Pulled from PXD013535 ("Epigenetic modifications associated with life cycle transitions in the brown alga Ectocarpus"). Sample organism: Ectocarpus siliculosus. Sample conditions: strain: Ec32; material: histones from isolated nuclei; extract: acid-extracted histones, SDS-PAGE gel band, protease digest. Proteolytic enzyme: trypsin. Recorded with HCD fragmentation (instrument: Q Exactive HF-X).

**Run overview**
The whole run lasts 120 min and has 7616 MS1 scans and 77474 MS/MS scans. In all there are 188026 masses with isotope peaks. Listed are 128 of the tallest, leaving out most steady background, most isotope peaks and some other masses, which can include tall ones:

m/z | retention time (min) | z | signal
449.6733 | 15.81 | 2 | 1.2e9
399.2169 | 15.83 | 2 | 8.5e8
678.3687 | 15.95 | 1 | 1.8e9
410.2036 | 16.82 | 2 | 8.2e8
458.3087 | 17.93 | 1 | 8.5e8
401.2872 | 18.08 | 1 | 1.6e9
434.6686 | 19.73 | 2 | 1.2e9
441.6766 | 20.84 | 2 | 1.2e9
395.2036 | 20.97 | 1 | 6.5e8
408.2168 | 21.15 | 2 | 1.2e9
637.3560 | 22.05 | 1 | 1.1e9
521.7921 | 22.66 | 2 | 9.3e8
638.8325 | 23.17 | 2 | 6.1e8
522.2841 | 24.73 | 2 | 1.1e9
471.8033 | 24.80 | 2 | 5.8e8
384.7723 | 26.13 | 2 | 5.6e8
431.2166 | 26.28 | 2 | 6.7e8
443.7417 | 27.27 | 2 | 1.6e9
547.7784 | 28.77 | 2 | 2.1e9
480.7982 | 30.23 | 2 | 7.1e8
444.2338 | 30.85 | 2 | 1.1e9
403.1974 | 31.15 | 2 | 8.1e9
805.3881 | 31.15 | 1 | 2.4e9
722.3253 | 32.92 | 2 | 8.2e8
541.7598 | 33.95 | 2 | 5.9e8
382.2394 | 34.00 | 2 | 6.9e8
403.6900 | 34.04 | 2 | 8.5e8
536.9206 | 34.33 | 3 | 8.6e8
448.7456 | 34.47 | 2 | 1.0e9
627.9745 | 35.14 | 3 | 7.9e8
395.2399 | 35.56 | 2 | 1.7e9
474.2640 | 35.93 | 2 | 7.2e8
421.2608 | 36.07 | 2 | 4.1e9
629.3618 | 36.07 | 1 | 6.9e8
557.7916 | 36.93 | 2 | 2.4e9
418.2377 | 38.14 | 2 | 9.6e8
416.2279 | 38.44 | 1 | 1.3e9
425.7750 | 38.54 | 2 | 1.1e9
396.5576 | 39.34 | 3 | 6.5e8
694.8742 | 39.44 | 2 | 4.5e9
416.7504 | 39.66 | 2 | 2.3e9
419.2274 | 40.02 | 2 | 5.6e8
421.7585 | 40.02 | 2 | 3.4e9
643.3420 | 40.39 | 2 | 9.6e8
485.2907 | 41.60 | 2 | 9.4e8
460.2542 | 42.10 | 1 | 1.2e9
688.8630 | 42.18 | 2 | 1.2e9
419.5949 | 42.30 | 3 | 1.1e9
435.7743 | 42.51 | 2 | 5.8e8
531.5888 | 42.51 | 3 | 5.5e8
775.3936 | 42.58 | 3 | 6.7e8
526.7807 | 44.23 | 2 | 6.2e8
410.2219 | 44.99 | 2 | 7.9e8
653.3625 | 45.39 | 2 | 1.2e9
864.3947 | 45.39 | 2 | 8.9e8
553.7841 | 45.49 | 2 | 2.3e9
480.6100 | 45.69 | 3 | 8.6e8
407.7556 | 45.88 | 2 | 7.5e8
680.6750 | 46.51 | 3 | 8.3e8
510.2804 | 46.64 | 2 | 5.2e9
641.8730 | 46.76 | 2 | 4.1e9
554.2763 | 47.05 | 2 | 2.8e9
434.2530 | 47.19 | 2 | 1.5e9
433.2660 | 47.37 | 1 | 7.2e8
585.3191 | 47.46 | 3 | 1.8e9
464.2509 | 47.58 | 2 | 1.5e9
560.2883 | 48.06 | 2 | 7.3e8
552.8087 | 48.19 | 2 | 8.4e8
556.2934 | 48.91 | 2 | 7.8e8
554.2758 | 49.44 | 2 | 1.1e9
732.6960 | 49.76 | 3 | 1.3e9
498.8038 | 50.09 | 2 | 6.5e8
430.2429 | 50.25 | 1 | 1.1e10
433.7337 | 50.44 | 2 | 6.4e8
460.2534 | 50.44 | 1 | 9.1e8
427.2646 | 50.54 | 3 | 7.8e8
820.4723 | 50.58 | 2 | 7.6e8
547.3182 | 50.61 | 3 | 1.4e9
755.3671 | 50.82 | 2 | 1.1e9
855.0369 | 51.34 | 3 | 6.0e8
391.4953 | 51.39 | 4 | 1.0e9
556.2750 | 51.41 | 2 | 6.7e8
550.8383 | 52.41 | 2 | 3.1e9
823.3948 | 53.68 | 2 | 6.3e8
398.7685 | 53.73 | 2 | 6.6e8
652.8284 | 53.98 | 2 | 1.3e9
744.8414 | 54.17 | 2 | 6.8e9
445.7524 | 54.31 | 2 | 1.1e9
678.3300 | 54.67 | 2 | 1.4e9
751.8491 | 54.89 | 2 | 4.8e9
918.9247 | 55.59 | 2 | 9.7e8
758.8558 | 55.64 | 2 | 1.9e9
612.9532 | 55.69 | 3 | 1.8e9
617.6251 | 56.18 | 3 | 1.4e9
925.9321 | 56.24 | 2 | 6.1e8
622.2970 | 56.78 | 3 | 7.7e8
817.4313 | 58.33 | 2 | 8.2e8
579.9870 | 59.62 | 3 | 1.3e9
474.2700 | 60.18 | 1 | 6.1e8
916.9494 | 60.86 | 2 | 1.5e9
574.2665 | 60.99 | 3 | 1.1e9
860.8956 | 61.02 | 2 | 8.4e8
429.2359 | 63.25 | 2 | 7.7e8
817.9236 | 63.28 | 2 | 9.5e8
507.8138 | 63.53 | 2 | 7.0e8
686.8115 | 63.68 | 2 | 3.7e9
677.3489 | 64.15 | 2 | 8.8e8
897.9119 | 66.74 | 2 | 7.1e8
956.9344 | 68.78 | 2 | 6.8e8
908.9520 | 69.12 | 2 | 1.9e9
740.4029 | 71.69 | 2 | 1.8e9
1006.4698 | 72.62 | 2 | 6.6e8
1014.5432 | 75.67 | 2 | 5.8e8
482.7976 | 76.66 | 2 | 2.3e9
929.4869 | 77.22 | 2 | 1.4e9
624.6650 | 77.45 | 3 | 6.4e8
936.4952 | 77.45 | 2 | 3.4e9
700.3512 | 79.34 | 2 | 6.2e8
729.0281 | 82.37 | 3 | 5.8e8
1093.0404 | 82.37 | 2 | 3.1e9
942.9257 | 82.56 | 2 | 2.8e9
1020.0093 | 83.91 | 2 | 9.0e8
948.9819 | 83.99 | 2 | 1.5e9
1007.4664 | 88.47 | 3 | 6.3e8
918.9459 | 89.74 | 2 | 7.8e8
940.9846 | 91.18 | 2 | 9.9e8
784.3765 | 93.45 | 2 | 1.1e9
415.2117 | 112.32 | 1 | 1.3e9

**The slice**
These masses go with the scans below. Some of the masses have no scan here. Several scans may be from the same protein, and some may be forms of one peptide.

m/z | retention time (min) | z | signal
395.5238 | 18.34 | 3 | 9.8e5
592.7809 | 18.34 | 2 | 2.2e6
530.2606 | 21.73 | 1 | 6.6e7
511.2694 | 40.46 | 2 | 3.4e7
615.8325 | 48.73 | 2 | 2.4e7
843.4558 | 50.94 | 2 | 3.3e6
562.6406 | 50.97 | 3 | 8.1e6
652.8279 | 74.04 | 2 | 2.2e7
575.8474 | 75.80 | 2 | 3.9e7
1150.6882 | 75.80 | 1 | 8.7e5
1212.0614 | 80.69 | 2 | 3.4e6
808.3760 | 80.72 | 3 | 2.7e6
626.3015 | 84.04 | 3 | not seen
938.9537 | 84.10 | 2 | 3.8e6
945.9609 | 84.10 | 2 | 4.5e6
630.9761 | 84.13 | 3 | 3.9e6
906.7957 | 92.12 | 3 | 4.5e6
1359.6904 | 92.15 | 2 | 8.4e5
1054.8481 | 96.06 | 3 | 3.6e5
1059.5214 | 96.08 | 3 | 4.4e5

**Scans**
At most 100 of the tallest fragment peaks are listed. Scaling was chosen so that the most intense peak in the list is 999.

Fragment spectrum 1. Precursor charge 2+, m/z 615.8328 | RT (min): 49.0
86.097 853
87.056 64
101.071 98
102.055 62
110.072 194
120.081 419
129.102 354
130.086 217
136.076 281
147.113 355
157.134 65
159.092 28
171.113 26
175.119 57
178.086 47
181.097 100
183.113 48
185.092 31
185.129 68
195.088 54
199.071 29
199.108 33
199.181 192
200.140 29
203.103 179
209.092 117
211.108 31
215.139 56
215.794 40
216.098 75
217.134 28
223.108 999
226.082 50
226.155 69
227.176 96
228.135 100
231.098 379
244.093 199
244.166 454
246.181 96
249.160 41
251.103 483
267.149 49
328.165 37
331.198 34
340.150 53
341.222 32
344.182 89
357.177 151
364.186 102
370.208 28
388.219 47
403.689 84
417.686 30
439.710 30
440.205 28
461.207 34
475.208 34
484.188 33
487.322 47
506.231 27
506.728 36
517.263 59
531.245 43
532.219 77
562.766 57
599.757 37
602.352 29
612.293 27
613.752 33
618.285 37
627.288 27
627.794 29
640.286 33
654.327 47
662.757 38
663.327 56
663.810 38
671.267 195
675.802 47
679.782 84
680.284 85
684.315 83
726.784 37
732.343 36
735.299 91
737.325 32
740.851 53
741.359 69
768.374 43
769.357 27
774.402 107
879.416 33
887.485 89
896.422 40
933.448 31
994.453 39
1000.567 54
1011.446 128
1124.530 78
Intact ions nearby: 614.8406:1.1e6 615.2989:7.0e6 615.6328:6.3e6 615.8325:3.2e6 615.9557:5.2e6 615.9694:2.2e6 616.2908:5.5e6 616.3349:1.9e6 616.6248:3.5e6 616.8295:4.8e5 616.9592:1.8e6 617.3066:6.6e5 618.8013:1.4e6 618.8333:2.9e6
What it could be: {"TEIITNSLDPK": 0.99}
Protein: N/a (Copine, D7FXN0)
Identified fragments: Imm-L/I (86.097), Imm-N (87.056), Imm-E (102.055), y1-H2O+ (129.102), y1-NH3+ (130.086), y1+ (147.113), a2+ (203.103), y2-H2O+ (226.155), b2+ (231.098), y2+ (244.166), b3+ (344.182), y7+ (774.402), y8+ (887.485), y9+ (1000.567)
Probably co-isolated: SYILNELDQNHEGSPK (3+), giving b2+ (251.103), y3+ (331.198), b3+ (364.186), y4+ (388.219), y5+ (517.263), y8+ (896.422), y9+ (1011.446), y10+ (1124.530)

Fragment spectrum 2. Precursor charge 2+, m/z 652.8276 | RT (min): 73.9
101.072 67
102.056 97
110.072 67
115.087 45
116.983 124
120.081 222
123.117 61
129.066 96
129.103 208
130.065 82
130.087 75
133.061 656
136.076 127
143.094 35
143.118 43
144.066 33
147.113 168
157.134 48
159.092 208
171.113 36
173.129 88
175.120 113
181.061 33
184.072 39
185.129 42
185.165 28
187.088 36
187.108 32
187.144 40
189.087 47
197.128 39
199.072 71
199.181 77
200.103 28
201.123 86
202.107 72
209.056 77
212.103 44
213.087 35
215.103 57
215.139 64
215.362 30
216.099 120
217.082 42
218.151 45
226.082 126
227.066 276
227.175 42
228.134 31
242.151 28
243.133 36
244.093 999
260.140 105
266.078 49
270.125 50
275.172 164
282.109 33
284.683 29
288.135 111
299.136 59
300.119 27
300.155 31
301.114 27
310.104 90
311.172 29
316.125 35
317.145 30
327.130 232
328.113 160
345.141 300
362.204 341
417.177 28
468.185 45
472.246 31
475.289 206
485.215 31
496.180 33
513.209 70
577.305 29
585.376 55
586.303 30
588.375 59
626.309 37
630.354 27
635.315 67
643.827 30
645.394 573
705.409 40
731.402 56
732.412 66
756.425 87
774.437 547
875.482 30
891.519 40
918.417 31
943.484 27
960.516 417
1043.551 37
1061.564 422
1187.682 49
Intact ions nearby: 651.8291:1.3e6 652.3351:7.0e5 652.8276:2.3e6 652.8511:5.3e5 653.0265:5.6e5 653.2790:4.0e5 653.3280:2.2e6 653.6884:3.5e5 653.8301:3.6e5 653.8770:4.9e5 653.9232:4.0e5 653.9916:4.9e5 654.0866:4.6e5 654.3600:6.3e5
What it could be: {"DQTWEGLLSGAK": 0.99}
Protein: N/a (Copine, D7FXN0)
Identified fragments: Imm-Q (101.072), Imm-E (102.056), internal GA (129.066), y1-H2O+ (129.103), y1-NH3+ (130.087), internal GL-CO (143.118), y1+ (147.113), Imm-W (159.092), internal GL (171.113), internal LL-CO (199.181), y2-NH3+ (201.123), a2+ (216.099), y2+ (218.151), b2-H2O+ (226.082), b2-NH3+ (227.066), internal LL (227.175), b2+ (244.093), internal TW-CO (260.140), internal TW-H2O (270.125), y3+ (275.172), internal TW (288.135), internal EGL (300.155), a3+ (317.145), b3-H2O+ (327.130), b3-NH3+ (328.113), b3+ (345.141), y4+ (362.204), internal TWE (417.177), y9-NH3++ (472.246), y5+ (475.289), b4-H2O+ (513.209), y6+ (588.375), prec-H2O++ (643.827), y7+ (645.394), y8-H2O+ (756.425), y8+ (774.437), y9-NH3+ (943.484), y9+ (960.516), y10-H2O+ (1043.551), y10+ (1061.564)

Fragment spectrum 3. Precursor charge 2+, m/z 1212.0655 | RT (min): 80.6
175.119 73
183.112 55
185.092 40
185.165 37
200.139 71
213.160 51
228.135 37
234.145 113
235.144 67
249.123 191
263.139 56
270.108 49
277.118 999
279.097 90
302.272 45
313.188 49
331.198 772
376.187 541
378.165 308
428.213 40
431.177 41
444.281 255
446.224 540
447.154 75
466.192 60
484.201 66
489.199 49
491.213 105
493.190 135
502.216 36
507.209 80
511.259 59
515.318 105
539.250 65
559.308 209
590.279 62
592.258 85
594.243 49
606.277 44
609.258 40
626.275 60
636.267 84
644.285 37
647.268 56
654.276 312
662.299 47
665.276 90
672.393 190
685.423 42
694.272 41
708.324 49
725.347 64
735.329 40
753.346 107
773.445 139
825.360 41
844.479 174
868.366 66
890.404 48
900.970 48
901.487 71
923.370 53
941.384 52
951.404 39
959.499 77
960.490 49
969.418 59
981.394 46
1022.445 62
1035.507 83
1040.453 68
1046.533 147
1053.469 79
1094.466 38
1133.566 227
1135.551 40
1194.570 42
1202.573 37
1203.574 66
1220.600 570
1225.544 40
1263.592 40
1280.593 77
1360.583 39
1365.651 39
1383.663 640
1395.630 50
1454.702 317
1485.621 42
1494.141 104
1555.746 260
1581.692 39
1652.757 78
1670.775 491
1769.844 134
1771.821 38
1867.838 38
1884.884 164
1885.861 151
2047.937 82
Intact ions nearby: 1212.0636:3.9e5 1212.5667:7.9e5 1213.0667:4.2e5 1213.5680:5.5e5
What it could be: {"FEVYDVDTAYSSSDATLIDPSK": 0.99}
Protein: N/a (Copine, D7FXN0)
Identified fragments: internal PS (185.092), y2+ (234.145), internal VY-CO (235.144), a2+ (249.123), internal VY (263.139), b2+ (277.118), internal YD (279.097), y3-H2O+ (313.188), y3+ (331.198), b3+ (376.187), internal VYD (378.165), y4-H2O+ (428.213), internal DVDT (431.177), y4+ (446.224), internal YDVD (493.190), internal EVYD (507.209), a4+ (511.259), b4+ (539.250), y5+ (559.308), b5-H2O+ (636.267), b5+ (654.276), y6+ (672.393), a6+ (725.347), b6-H2O+ (735.329), b6+ (753.346), y7+ (773.445), y8+ (844.479), b7+ (868.366), b8-H2O+ (951.404), y9+ (959.499), b8+ (969.418), b9-H2O+ (1022.445), b9+ (1040.453), y10+ (1046.533), y11+ (1133.566), y12-NH3+ (1203.574), y12+ (1220.600), y13-H2O+ (1365.651), y13+ (1383.663), y14+ (1454.702), y15+ (1555.746), y16-H2O+ (1652.757), y16+ (1670.775), y17+ (1769.844), y18-NH3+ (1867.838), y18+ (1884.884), y19+ (2047.937)

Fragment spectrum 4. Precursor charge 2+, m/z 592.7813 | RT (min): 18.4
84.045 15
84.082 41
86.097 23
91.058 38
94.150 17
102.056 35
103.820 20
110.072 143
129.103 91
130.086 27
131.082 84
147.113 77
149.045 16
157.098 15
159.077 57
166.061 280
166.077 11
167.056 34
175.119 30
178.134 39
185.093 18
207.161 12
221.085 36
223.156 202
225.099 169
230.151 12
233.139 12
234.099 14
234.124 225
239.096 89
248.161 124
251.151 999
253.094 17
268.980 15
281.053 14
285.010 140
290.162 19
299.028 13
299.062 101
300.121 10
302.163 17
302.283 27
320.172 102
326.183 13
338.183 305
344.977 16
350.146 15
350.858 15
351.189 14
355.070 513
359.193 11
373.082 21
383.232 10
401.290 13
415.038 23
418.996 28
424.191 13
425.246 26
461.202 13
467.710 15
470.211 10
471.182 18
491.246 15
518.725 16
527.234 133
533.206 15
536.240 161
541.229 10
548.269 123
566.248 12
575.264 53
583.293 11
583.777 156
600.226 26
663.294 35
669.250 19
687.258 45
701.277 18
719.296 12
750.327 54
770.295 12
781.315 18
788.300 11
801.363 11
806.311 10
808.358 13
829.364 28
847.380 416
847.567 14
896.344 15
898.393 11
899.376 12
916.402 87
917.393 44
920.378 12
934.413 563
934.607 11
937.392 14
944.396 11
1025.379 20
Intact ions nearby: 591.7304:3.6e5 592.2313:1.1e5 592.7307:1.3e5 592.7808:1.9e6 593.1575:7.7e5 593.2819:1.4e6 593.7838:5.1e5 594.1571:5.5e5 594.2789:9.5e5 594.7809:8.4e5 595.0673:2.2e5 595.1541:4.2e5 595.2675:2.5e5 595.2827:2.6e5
What it could be: {"LHSPSDGNETK": 0.99}
Protein: N/a (Copine, D7FXN0)
Identified fragments: Imm-E-H2O (84.045), Imm-K-NH3 (84.082), Imm-L/I (86.097), Imm-E (102.056), Imm-H (110.072), y1-H2O+ (129.103), y1-NH3+ (130.086), y1+ (147.113), internal SP-CO (157.098), internal SP (185.093), a2+ (223.156), internal HS (225.099), y2-H2O+ (230.151), b2-H2O+ (233.139), y2+ (248.161), b2+ (251.151), internal PSD (300.121), b3-H2O+ (320.172), b3+ (338.183), y3-H2O+ (359.193), y8++ (424.191), y9++ (467.710), internal PSDGN (471.182), y4+ (491.246), y10-H2O++ (527.234), y10++ (536.240), y5+ (548.269), prec-H2O++ (583.777), internal PSDGNE (600.226), y6+ (663.294), y7+ (750.327), b8+ (808.358), y8-H2O+ (829.364), y8+ (847.380), y9-H2O+ (916.402), y9-NH3+ (917.393), b9-NH3+ (920.378), y9+ (934.413)

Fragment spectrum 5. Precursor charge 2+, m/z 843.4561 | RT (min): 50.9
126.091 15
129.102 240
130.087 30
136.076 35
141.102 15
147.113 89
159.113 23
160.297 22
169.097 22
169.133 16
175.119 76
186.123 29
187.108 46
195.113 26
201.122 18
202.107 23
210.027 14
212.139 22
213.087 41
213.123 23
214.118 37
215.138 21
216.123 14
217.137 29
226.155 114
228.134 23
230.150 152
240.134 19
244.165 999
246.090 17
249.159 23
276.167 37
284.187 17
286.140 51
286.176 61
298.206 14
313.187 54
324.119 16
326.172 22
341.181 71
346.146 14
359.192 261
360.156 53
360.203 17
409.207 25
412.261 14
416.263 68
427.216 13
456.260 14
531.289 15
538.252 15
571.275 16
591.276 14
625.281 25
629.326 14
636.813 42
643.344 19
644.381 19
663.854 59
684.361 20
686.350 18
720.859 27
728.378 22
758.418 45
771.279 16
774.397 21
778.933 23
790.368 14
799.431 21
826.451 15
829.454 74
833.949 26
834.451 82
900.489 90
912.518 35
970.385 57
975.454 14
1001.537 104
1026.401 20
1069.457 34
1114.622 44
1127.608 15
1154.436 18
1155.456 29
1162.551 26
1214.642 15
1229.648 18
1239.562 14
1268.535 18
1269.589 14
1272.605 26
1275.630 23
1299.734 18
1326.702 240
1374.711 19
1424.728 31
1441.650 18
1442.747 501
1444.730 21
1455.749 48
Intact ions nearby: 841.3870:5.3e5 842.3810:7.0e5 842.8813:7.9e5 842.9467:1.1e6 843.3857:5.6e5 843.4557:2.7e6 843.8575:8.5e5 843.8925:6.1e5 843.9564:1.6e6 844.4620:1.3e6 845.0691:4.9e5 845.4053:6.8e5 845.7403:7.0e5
Compared with scan 1, the neutral mass is about 455.25 Da heavier. Shared peaks include scan 1's y1+, y2+ and y7+. Shifted by that mass: scan 1's b2+ to 686.350 (b6+ here), b3+ to 799.431 (b7+ here).
What it could be: {"EIGRTEIITNSLDPK": 0.99}
Protein: N/a (Copine, D7FXN0)
Identified fragments: y1-H2O+ (129.102), y1-NH3+ (130.087), y1+ (147.113), internal SL (201.122), internal DP (213.087), a2+ (215.138), y2-H2O+ (226.155), y2+ (244.165), internal LDP (326.172), y3-H2O+ (341.181), y3+ (359.192), b4+ (456.260), b6+ (686.350), y7+ (774.397), y14++ (778.933), b7+ (799.431), prec-H2O++ (834.451), b8+ (912.518), b10+ (1127.608), b11+ (1214.642), b13-H2O+ (1424.728), b13+ (1442.747)

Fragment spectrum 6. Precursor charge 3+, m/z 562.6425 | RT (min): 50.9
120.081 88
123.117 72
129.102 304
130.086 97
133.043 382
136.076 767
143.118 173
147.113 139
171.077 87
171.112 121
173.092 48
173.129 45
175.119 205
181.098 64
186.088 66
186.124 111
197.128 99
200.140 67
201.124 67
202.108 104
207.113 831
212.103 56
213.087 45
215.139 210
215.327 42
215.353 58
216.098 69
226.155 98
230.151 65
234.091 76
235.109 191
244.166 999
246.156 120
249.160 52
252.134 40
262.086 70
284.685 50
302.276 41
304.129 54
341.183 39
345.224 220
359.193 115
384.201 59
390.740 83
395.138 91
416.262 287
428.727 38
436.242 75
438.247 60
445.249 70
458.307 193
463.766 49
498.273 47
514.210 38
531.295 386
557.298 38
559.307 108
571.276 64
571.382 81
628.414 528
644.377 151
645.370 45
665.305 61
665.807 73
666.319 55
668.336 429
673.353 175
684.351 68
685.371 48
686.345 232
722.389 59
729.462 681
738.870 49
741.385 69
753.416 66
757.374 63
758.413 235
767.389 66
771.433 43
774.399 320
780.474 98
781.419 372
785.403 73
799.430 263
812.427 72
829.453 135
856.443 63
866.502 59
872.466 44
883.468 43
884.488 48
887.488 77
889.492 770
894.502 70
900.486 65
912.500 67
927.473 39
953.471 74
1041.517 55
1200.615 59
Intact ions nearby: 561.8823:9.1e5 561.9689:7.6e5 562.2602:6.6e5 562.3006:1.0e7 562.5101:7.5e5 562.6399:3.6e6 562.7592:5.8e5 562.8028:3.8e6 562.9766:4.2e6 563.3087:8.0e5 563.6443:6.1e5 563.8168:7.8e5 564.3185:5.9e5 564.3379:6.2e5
Same neutral mass as scan 5, at another charge and at about the same time. The peaks in common include scan 5's b6+, b7+, b8+, y1+, y2+, y3+ and y7+.
What it could be: {"EIGRTEIITNSLDPK": 0.99}
Protein: N/a (Copine, D7FXN0)
Identified fragments: y1-H2O+ (129.102), y1-NH3+ (130.086), y1+ (147.113), a2+ (215.139), y2-H2O+ (226.155), y2+ (244.166), y3-H2O+ (341.183), y3+ (359.193), b4-H2O+ (438.247), b9-H2O++ (498.273), b5+ (557.298), y5+ (559.307), b6-H2O+ (668.336), y6+ (673.353), y12-NH3++ (685.371), b6+ (686.345), y13++ (722.389), y7-NH3+ (757.374), a7+ (771.433), y7+ (774.399), b7-H2O+ (781.419), b7+ (799.430), y8+ (887.488), b8-H2O+ (894.502), b8+ (912.500)

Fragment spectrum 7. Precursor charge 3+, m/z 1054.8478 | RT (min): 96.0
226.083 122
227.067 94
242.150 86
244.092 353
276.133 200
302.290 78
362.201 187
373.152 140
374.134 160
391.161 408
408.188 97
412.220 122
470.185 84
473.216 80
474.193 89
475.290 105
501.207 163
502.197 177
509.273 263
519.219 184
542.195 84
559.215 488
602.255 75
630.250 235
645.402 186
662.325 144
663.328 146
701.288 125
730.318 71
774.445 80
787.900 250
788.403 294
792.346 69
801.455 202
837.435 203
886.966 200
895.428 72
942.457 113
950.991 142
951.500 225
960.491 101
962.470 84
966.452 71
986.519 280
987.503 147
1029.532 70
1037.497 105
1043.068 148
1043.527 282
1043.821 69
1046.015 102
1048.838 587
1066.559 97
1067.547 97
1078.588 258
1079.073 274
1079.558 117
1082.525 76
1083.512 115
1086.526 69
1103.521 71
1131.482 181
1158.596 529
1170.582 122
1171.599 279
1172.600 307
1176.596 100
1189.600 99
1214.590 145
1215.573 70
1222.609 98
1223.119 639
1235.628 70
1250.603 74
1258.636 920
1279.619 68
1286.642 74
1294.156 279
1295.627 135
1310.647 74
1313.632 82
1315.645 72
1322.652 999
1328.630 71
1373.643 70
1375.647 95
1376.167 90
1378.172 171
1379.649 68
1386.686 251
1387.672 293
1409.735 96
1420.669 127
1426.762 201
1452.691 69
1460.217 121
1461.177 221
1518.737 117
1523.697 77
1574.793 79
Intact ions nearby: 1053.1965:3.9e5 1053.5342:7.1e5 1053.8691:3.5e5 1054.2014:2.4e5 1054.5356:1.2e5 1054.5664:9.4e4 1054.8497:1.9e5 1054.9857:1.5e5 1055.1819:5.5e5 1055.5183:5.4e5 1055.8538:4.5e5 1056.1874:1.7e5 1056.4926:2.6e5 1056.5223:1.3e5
Against scan 2, the neutral mass is about 1857.88 Da heavier. The peaks in common include that scan's y4+, y5+, y7+ and y8+.
What it could be: {"QDFQGAAEC(+57.02)ALAQVVGGRDQTWEGLLSGAK": 0.99}
Protein: N/a (Copine, D7FXN0)
Identified fragments: b2-H2O+ (226.083), b2-NH3+ (227.067), b2+ (244.092), internal FQ (276.133), y4+ (362.201), b3-H2O+ (373.152), b3-NH3+ (374.134), b3+ (391.161), y5+ (475.290), b4-H2O+ (501.207), b4-NH3+ (502.197), b4+ (519.219), b5-NH3+ (559.215), b6-NH3+ (630.250), y7+ (645.402), b7-NH3+ (701.288), y8+ (774.445), y15++ (787.900), y15++ M+1 (788.403), y16++ (837.435), y17++ (886.966), y18++ (950.991), y18++ M+1 (951.500), y19++ (986.519), y20++ (1043.068), prec-H2O+++ (1048.838), y21++ (1078.588), y22++ (1158.596), y11-H2O+ (1171.599), y11-NH3+ (1172.600), y11+ (1189.600), y23-NH3++ (1214.590), y23++ (1223.119), y24++ (1258.636), y12-H2O+ (1286.642), y25++ (1294.156), y26-H2O++ (1313.632), y26++ (1322.652), y27-NH3++ (1378.172), y27++ (1386.686), y28++ (1460.217), y15+ (1574.793)

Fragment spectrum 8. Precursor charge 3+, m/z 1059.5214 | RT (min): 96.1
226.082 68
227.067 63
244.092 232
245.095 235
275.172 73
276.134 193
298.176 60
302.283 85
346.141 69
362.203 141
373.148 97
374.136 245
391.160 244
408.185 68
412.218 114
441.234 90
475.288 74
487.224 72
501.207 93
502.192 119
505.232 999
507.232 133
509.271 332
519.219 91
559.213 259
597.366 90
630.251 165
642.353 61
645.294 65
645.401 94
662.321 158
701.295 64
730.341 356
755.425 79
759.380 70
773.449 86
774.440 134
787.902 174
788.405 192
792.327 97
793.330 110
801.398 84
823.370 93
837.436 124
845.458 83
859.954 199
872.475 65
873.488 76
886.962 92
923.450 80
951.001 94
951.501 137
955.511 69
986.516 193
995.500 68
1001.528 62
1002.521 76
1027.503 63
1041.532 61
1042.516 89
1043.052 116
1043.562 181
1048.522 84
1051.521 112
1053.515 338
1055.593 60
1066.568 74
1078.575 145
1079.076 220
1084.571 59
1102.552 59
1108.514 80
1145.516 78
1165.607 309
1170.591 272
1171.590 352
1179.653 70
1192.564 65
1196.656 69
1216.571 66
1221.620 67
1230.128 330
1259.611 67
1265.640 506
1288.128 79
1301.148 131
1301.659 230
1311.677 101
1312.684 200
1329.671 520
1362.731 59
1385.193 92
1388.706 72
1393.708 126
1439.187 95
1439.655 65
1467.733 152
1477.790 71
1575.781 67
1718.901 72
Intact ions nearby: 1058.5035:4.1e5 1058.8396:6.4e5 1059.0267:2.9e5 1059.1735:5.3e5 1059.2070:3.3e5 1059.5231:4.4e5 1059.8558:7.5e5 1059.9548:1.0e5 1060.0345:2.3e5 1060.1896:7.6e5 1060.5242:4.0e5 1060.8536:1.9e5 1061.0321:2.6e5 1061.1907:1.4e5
Against scan 7, the neutral mass is about 14.02 Da heavier. Recurring here: that scan's y8+, y15++, y16++, y17++, y18++, y19++, y20++ and y21++. Shifted by that mass, divided by the ion's charge: that scan's y22++ to 1165.607, y23++ to 1230.128, y24++ to 1265.640, y25++ to 1301.148, y26++ to 1329.671.
What it could be: {"QDFQGAAEC(+71.04)ALAQVVGGRDQTWEGLLSGAK": 0.90}
Protein: N/a (Copine, D7FXN0)
Identified fragments: b2-H2O+ (226.082), b2-NH3+ (227.067), b2+ (244.092), y3+ (275.172), internal FQ (276.134), y4+ (362.203), b3-H2O+ (373.148), b3-NH3+ (374.136), b3+ (391.160), y5+ (475.288), b4-H2O+ (501.207), b4-NH3+ (502.192), b4+ (519.219), b5-NH3+ (559.213), b6-NH3+ (630.251), y7+ (645.401), b7-NH3+ (701.295), y14++ (759.380), y8+ (774.440), y15++ (787.902), y15++ M+1 (788.405), y16++ (837.436), y17++ (886.962), y18++ (951.001), y18++ M+1 (951.501), y19++ (986.516), y20++ (1043.052), y10-H2O+ (1043.562), prec-H2O+++ (1053.515), y21++ (1078.575), y21++ M+1 (1079.076), y22++ (1165.607), y11-H2O+ (1171.590), y23-NH3++ (1221.620), y23++ (1230.128), y24++ (1265.640), y25++ (1301.148), y25++ M+1 (1301.659), y26++ (1329.671), y27-NH3++ (1385.193), y27++ (1393.708)

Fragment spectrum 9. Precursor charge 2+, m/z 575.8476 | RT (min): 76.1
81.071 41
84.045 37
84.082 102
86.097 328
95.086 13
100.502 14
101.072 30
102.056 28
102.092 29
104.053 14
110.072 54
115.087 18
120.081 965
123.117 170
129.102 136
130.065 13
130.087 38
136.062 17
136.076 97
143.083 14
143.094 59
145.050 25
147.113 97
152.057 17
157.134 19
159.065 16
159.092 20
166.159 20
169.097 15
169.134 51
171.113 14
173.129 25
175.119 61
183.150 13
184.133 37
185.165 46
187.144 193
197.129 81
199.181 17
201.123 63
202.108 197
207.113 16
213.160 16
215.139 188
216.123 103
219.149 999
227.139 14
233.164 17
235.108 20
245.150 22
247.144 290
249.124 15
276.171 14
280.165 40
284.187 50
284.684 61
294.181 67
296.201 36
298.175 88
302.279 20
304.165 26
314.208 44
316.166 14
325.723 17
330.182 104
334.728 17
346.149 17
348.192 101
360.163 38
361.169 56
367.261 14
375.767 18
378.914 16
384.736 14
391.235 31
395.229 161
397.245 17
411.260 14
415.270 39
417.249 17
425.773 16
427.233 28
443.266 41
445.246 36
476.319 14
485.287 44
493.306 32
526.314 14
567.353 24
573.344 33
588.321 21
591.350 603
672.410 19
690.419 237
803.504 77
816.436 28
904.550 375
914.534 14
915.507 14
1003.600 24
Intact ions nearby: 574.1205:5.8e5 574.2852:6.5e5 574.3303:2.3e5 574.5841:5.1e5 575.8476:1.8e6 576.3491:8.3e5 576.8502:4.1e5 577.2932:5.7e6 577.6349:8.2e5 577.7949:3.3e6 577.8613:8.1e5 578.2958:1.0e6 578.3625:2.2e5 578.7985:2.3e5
What it could be: {"FVTIVPVTFK": 0.99}
Protein: N/a (Copine, D7FXN0)
Identified fragments: Imm-K-NH3 (84.082), Imm-L/I (86.097), Imm-F (120.081), y1-H2O+ (129.102), y1-NH3+ (130.087), y1+ (147.113), internal VP-CO (169.134), internal VT-CO (173.129), internal IV-CO (185.165), internal TI-CO (187.144), internal VP (197.129), internal VT (201.123), internal IV (213.160), internal TI (215.139), a2+ (219.149), b2+ (247.144), internal TF (249.124), y2-H2O+ (276.171), internal PVT-H2O (280.165), y2+ (294.181), internal PVT (298.175), internal VTI (314.208), b3-H2O+ (330.182), b3+ (348.192), y3+ (395.229), internal VPVT (397.245), internal TIVP (411.260), b4-H2O+ (443.266), internal PVTF (445.246), y9-H2O++ (493.306), y5-H2O+ (573.344), y5+ (591.350), y6-H2O+ (672.410), y6+ (690.419), y7+ (803.504), y8+ (904.550)

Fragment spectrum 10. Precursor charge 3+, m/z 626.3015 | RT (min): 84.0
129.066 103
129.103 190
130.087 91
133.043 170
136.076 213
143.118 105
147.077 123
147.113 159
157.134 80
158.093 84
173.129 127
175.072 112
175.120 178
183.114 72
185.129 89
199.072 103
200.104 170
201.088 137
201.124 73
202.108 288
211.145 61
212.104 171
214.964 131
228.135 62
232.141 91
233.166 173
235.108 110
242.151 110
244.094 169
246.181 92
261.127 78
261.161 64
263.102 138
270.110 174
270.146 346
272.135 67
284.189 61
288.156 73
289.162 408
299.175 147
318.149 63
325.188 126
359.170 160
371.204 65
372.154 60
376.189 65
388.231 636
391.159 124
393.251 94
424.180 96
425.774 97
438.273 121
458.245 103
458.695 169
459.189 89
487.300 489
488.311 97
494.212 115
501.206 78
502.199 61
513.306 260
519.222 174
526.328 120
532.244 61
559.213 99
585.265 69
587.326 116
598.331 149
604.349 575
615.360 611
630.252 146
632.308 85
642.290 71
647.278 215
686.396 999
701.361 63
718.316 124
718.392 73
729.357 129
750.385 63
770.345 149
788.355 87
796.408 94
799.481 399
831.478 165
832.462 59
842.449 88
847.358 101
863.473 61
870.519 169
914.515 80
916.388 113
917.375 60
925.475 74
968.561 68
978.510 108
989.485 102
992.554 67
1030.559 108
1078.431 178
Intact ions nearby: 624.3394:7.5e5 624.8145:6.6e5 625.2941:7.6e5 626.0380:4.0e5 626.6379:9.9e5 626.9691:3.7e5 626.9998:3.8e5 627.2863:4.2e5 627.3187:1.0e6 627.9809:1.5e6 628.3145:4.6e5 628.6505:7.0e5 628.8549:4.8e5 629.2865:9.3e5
Against scan 7, the neutral mass is about 1285.64 Da lighter. Shared peaks include scan 7's b2+, b3+ and b4+. Shifted by that mass: that scan's y15+ to 289.162 (y3+ here).
What it could be: {"QDFQGAAEC(+57.02)ALAQVVGGR": 0.99}
Protein: N/a (Copine, D7FXN0)
Identified fragments: Imm-C(cam) (133.043), y1-NH3+ (158.093), y1+ (175.120), internal GAA (200.104), y2+ (232.141), b2+ (244.094), y3-NH3+ (272.135), y3+ (289.162), internal AQV (299.175), y4-NH3+ (371.204), y4+ (388.231), b3+ (391.159), y5+ (487.300), b4-H2O+ (501.206), b4-NH3+ (502.199), b4+ (519.222), b5-NH3+ (559.213), y6-NH3+ (598.331), y6+ (615.360), b6-NH3+ (630.252), b6+ (647.278), y7+ (686.396), b7+ (718.316), y8+ (799.481), b8+ (847.358), y9+ (870.519), y10+ (1030.559), b10+ (1078.431)

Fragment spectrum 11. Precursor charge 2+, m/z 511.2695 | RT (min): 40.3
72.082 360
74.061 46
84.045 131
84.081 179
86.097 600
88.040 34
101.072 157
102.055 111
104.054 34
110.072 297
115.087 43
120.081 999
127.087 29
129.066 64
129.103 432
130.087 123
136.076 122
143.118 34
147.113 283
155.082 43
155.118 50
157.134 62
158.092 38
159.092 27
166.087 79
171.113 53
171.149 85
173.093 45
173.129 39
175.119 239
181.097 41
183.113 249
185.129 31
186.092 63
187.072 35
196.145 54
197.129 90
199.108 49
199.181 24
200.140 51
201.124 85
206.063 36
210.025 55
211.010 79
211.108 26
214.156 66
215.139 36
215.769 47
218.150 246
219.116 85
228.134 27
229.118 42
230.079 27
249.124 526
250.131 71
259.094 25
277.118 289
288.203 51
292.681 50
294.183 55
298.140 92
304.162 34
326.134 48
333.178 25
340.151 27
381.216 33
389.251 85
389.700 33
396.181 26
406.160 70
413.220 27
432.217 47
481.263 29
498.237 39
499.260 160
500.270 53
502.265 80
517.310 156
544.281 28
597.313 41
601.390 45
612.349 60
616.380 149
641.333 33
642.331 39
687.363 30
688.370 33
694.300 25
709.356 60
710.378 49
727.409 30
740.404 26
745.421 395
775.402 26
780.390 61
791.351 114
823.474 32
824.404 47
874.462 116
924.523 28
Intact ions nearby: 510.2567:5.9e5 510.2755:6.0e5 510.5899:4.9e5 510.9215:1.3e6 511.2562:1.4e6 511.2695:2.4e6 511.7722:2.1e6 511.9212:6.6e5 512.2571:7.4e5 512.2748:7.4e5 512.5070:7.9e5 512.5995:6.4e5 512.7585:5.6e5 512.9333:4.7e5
What it could be: {"FEEVQTLR": 0.99}
Protein: N/a (Copine, D7FXN0)
Identified fragments: Imm-V (72.082), Imm-T (74.061), Imm-E-H2O (84.045), Imm-L/I (86.097), Imm-Q (101.072), Imm-E (102.055), Imm-F (120.081), y1-NH3+ (158.092), y1+ (175.119), internal TL-H2O (197.129), internal VQ-CO (200.140), internal EV-CO (201.124), internal EV-H2O (211.108), internal TL (215.139), internal VQ (228.134), internal EV (229.118), a2+ (249.124), internal EE (259.094), b2+ (277.118), y2+ (288.203), y3+ (389.251), b3+ (406.160), prec-H2O++ (502.265), y4+ (517.310), y5+ (616.380), y6-H2O+ (727.409), y6+ (745.421), y7+ (874.462)

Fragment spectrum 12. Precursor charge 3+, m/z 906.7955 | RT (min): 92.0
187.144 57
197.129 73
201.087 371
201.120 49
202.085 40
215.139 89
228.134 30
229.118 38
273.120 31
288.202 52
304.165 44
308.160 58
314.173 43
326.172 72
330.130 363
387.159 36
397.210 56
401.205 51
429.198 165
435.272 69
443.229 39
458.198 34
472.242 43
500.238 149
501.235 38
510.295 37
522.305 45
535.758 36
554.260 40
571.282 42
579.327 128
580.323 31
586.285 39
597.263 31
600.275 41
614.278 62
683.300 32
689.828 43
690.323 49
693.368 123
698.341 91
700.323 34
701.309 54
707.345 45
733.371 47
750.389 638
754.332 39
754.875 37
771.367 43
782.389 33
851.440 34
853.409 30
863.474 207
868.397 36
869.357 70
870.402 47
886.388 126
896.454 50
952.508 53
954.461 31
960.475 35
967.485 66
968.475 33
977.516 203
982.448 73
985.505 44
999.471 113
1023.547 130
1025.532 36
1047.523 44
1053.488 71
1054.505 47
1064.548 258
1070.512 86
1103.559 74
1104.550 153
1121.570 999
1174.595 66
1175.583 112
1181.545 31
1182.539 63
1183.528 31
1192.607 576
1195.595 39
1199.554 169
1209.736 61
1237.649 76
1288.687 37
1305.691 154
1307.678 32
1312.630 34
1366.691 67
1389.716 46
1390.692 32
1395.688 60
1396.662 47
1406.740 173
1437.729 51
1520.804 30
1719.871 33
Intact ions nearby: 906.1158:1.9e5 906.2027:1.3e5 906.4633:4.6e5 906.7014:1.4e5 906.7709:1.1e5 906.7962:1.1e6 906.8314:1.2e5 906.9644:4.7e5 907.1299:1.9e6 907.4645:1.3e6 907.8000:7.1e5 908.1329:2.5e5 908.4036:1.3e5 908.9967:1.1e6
What it could be: {"AEEVANSNALAEITLAGSNLGNGSFLR": 0.99}
Protein: N/a (Copine, D7FXN0)
Identified fragments: internal IT-CO (187.144), internal IT-H2O (197.129), b2+ (201.087), internal IT (215.139), internal NL (228.134), internal EV (229.118), internal ANS (273.120), y2+ (288.202), internal LAE (314.173), b3+ (330.130), a4+ (401.205), b4+ (429.198), y3+ (435.272), a5+ (472.242), b5+ (500.238), y4+ (522.305), y5+ (579.327), a6+ (586.285), b6+ (614.278), b7-H2O+ (683.300), y6+ (693.368), b7+ (701.309), y7+ (750.389), y8+ (863.474), b9-NH3+ (869.357), b9+ (886.388), y19++ (952.508), y9+ (977.516), b10-NH3+ (982.448), b10+ (999.471), y10-NH3+ (1047.523), b11-NH3+ (1053.488), y10+ (1064.548), b11+ (1070.512), y11-H2O+ (1103.559), y11-NH3+ (1104.550), y11+ (1121.570), y12-H2O+ (1174.595), y12-NH3+ (1175.583), b12-H2O+ (1181.545), y12+ (1192.607), b12+ (1199.554), y13+ (1305.691), b13+ (1312.630), y14-NH3+ (1389.716), b14-NH3+ (1396.662), y14+ (1406.740)

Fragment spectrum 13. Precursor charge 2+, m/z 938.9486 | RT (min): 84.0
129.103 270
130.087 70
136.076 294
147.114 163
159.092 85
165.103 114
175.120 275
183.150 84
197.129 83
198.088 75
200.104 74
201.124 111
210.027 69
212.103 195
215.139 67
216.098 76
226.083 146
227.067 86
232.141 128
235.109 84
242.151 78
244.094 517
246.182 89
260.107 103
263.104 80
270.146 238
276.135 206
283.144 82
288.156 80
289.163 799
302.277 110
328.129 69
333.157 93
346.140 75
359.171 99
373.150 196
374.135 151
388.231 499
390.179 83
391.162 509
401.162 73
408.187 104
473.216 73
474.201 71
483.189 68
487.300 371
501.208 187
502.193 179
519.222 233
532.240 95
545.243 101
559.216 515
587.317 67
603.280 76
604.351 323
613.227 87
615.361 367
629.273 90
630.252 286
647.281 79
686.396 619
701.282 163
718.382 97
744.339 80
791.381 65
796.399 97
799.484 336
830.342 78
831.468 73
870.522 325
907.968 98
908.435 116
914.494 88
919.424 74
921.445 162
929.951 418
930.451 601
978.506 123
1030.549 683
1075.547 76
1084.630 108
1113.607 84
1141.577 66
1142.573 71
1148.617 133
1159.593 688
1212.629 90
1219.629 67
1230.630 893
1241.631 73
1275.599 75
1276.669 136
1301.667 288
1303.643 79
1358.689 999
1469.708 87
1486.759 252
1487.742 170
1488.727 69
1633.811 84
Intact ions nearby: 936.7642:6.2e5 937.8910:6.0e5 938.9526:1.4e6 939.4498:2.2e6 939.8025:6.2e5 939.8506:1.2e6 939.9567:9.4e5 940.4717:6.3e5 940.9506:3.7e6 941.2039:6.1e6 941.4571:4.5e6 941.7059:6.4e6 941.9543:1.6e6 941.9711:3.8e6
Same neutral mass as scan 10, in a different charge state and at about the same time. Recurring here: scan 10's y3+, y4+, y5+, y6+, y7+, y8+, y9+ and y10+.
What it could be: {"QDFQGAAEC(+57.02)ALAQVVGGR": 0.99}
Protein: N/a (Copine, D7FXN0)
Identified fragments: y1+ (175.120), internal AQ (200.104), a2+ (216.098), b2-H2O+ (226.083), b2-NH3+ (227.067), y2+ (232.141), internal DF-CO (235.109), b2+ (244.094), internal DF (263.104), internal FQ (276.135), y3+ (289.163), internal FQG (333.157), b3-H2O+ (373.150), b3-NH3+ (374.135), y4+ (388.231), b3+ (391.162), internal EC(+57.02)AL (474.201), y5+ (487.300), b4-H2O+ (501.208), b4-NH3+ (502.193), b4+ (519.222), b5-NH3+ (559.216), y6+ (615.361), b6-H2O+ (629.273), b6-NH3+ (630.252), b6+ (647.281), y7+ (686.396), y8+ (799.484), b8-NH3+ (830.342), y9+ (870.522), prec-H2O++ (929.951), prec-NH3++ (930.451), y10+ (1030.549), y11-H2O+ (1141.577), y11-NH3+ (1142.573), y11+ (1159.593), y12-H2O+ (1212.629), y12+ (1230.630), y13+ (1301.667), y14+ (1358.689), y15+ (1486.759), y16+ (1633.811)

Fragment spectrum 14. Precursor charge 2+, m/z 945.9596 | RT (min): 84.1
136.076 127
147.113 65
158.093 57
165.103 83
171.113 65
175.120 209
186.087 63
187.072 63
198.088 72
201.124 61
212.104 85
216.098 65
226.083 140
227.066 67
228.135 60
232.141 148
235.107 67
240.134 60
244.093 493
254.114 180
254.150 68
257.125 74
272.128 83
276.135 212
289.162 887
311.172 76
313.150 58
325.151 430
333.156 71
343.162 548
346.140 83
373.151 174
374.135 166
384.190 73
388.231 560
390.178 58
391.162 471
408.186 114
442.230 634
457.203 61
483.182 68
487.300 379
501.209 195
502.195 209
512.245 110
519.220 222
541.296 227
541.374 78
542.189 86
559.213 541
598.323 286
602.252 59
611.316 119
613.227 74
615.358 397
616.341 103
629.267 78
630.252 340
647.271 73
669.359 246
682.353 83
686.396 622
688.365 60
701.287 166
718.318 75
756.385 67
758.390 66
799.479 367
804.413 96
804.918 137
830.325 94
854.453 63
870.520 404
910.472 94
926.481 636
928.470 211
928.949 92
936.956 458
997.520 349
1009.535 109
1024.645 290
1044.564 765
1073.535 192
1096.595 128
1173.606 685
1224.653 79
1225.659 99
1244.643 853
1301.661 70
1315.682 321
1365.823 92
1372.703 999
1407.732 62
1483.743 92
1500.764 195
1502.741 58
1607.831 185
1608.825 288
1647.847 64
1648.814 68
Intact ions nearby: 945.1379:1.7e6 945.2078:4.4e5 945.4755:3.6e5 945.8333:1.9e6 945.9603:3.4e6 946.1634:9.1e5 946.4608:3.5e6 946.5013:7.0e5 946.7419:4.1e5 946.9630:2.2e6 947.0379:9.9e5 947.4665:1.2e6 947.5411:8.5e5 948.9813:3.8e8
Against scan 10, this peptide measures about 14.02 Da heavier. Shared peaks include that scan's y2+, y3+, y4+, y5+, y6+, y7+, y8+ and y9+. Shifted by that mass: that scan's y10+ to 1044.564.
What it could be: {"QDFQGAAEC(+71.04)ALAQVVGGR": 0.90}
Protein: N/a (Copine, D7FXN0)
Identified fragments: y1-NH3+ (158.093), y1+ (175.120), internal QG (186.087), a2+ (216.098), b2-H2O+ (226.083), b2-NH3+ (227.066), internal QV (228.135), y2+ (232.141), b2+ (244.093), internal QGA (257.125), internal FQ (276.135), y3+ (289.162), internal FQG (333.156), b3-H2O+ (373.151), b3-NH3+ (374.135), y4+ (388.231), b3+ (391.162), y5+ (487.300), b4-H2O+ (501.209), b4-NH3+ (502.195), b4+ (519.220), b5-NH3+ (559.213), y6+ (615.358), b6-H2O+ (629.267), b6-NH3+ (630.252), y7+ (686.396), b7-NH3+ (701.287), b7+ (718.318), y8+ (799.479), y9+ (870.520), prec-H2O++ (936.956), y10+ (1044.564), y11+ (1173.606), y12+ (1244.643), y13+ (1315.682), y14+ (1372.703), y15-NH3+ (1483.743), y15+ (1500.764)

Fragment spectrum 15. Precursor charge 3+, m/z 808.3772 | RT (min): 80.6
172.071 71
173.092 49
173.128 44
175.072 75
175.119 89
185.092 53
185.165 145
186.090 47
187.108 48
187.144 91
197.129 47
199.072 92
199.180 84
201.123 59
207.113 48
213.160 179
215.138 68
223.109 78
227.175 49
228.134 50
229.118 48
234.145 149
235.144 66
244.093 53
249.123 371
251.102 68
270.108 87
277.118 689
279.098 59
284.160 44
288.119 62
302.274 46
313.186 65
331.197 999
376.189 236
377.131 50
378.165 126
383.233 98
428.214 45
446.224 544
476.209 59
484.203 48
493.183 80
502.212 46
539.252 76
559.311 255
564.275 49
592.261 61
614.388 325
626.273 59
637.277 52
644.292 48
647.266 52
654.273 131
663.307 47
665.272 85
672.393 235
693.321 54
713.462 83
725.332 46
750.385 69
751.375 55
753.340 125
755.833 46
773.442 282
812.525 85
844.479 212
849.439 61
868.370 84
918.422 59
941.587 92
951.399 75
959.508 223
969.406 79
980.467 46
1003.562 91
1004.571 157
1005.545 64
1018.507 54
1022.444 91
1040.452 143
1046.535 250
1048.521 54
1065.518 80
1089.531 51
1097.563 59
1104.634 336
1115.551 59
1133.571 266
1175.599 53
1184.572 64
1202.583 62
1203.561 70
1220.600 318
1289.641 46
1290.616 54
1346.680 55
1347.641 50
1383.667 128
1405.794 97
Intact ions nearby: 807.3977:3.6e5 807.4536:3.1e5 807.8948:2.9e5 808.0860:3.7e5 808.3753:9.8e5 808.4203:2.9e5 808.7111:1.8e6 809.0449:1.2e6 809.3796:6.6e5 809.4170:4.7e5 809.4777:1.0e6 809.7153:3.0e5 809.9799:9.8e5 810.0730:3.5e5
Same neutral mass as scan 3, at another charge and at about the same time. The peaks in common include scan 3's y6+, y7+, y8+, y9+, y10+, y11+, y12+ and y13+.
What it could be: {"FEVYDVDTAYSSSDATLIDPSK": 0.99}
Protein: N/a (Copine, D7FXN0)
Identified fragments: internal TA (173.092), internal SS (175.072), internal PS (185.092), internal TL-CO (187.144), internal TL-H2O (197.129), internal LI-CO (199.180), internal EV-CO (201.123), internal TL (215.138), internal YS-CO (223.109), internal LI (227.175), internal EV (229.118), y2+ (234.145), a2+ (249.123), internal YS (251.102), internal DTA-H2O (270.108), b2+ (277.118), internal YD (279.098), internal DTA (288.119), y3-H2O+ (313.186), y3+ (331.197), b3+ (376.189), internal SSSD (377.131), internal VYD (378.165), y4-H2O+ (428.214), y4+ (446.224), b4+ (539.252), y5+ (559.311), b5+ (654.273), y6+ (672.393), b6+ (753.340), y7+ (773.442), y8+ (844.479), b7+ (868.370), b8-H2O+ (951.399), y9+ (959.508), b8+ (969.406), b9-H2O+ (1022.444), b9+ (1040.452), y10+ (1046.535), y11-H2O+ (1115.551), y11+ (1133.571), y12-H2O+ (1202.583), y12-NH3+ (1203.561), y12+ (1220.600), y13+ (1383.667)

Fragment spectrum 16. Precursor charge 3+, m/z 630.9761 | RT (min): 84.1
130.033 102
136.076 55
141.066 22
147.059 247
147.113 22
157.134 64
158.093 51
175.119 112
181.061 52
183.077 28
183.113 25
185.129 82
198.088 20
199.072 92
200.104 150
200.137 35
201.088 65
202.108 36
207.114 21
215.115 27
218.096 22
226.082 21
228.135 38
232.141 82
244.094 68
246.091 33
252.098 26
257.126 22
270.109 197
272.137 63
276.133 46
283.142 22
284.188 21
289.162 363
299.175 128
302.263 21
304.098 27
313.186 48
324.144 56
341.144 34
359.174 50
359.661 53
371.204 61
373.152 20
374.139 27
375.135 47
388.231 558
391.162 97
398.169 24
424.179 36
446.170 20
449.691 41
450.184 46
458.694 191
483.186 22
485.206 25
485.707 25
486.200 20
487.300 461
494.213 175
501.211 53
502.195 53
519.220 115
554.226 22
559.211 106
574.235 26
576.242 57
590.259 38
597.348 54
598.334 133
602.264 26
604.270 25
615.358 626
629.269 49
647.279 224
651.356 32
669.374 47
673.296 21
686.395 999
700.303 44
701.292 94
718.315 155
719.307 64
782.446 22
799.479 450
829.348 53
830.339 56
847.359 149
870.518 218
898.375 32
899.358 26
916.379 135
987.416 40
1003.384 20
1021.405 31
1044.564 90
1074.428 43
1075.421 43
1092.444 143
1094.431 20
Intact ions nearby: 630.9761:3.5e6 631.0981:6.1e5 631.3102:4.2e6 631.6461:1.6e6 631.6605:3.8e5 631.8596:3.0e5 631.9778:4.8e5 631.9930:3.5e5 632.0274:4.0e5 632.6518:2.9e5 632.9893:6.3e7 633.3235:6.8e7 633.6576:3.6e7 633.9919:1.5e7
Same neutral mass as scan 14, at another charge and at about the same time. Shared peaks include scan 14's y3+, y4+, y5+, y6+, y7+, y8+, y9+ and y10+.
What it could be: {"QDFQGAAEC(+71.04)ALAQVVGGR": 0.90}
Protein: N/a (Copine, D7FXN0)
Identified fragments: internal AL-CO (157.134), y1-NH3+ (158.093), y1+ (175.119), internal AE-H2O (183.077), internal AL (185.129), internal AQ (200.104), internal AE (201.088), y2-NH3+ (215.115), internal C(+71.04)A-CO (218.096), b2-H2O+ (226.082), internal QV (228.135), y2+ (232.141), b2+ (244.094), internal C(+71.04)A (246.091), internal QGA (257.126), y3-NH3+ (272.137), internal FQ (276.133), y3+ (289.162), internal EC(+71.04) (304.098), internal LAQ (313.186), internal C(+71.04)AL (359.174), y4-NH3+ (371.204), b3-H2O+ (373.152), b3-NH3+ (374.139), internal AEC(+71.04) (375.135), y4+ (388.231), b3+ (391.162), internal AAEC(+71.04) (446.170), y5+ (487.300), b4-H2O+ (501.211), b4-NH3+ (502.195), b4+ (519.220), b5-NH3+ (559.211), b5+ (576.242), y6-NH3+ (598.334), y6+ (615.358), b6-H2O+ (629.269), b6+ (647.279), y7-NH3+ (669.374), y7+ (686.395), b7-H2O+ (700.303), b7-NH3+ (701.292), b7+ (718.315), y8-NH3+ (782.446), y8+ (799.479), b8-H2O+ (829.348), b8-NH3+ (830.339), b8+ (847.359), y9+ (870.518), b9+ (1021.405), y10+ (1044.564), b10-H2O+ (1074.428), b10-NH3+ (1075.421), b10+ (1092.444)

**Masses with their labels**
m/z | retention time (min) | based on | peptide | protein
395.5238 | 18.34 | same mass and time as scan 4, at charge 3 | LHSPSDGNETK | Copine
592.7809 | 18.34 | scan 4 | LHSPSDGNETK | Copine
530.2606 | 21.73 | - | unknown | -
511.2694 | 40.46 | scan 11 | FEEVQTLR | Copine
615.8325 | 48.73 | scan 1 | TEIITNSLDPK | Copine
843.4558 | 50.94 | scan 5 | EIGRTEIITNSLDPK | Copine
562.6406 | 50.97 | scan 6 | EIGRTEIITNSLDPK | Copine
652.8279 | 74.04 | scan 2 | DQTWEGLLSGAK | Copine
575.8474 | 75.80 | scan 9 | FVTIVPVTFK | Copine
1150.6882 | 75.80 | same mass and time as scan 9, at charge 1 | FVTIVPVTFK | Copine
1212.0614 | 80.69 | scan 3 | FEVYDVDTAYSSSDATLIDPSK | Copine
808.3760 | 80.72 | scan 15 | FEVYDVDTAYSSSDATLIDPSK | Copine
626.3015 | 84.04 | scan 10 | QDFQGAAEC(+57.02)ALAQVVGGR | Copine
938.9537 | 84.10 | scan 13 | QDFQGAAEC(+57.02)ALAQVVGGR | Copine
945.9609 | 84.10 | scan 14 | QDFQGAAEC(+71.04)ALAQVVGGR | Copine
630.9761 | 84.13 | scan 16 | QDFQGAAEC(+71.04)ALAQVVGGR | Copine
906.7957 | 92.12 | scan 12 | AEEVANSNALAEITLAGSNLGNGSFLR | Copine
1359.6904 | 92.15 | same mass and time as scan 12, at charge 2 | AEEVANSNALAEITLAGSNLGNGSFLR | Copine
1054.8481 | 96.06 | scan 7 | QDFQGAAEC(+57.02)ALAQVVGGRDQTWEGLLSGAK | Copine
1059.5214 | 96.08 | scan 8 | QDFQGAAEC(+71.04)ALAQVVGGRDQTWEGLLSGAK | Copine

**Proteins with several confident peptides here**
- Scans 1, 2, 3, 4, 5, 6, 7, 8, 9, 10, 11, 12, 13, 14, 15 and 16: 10 peptides of N/a (Copine, D7FXN0). These scans cover residues 45-140 and 153-179 of its 630 residues.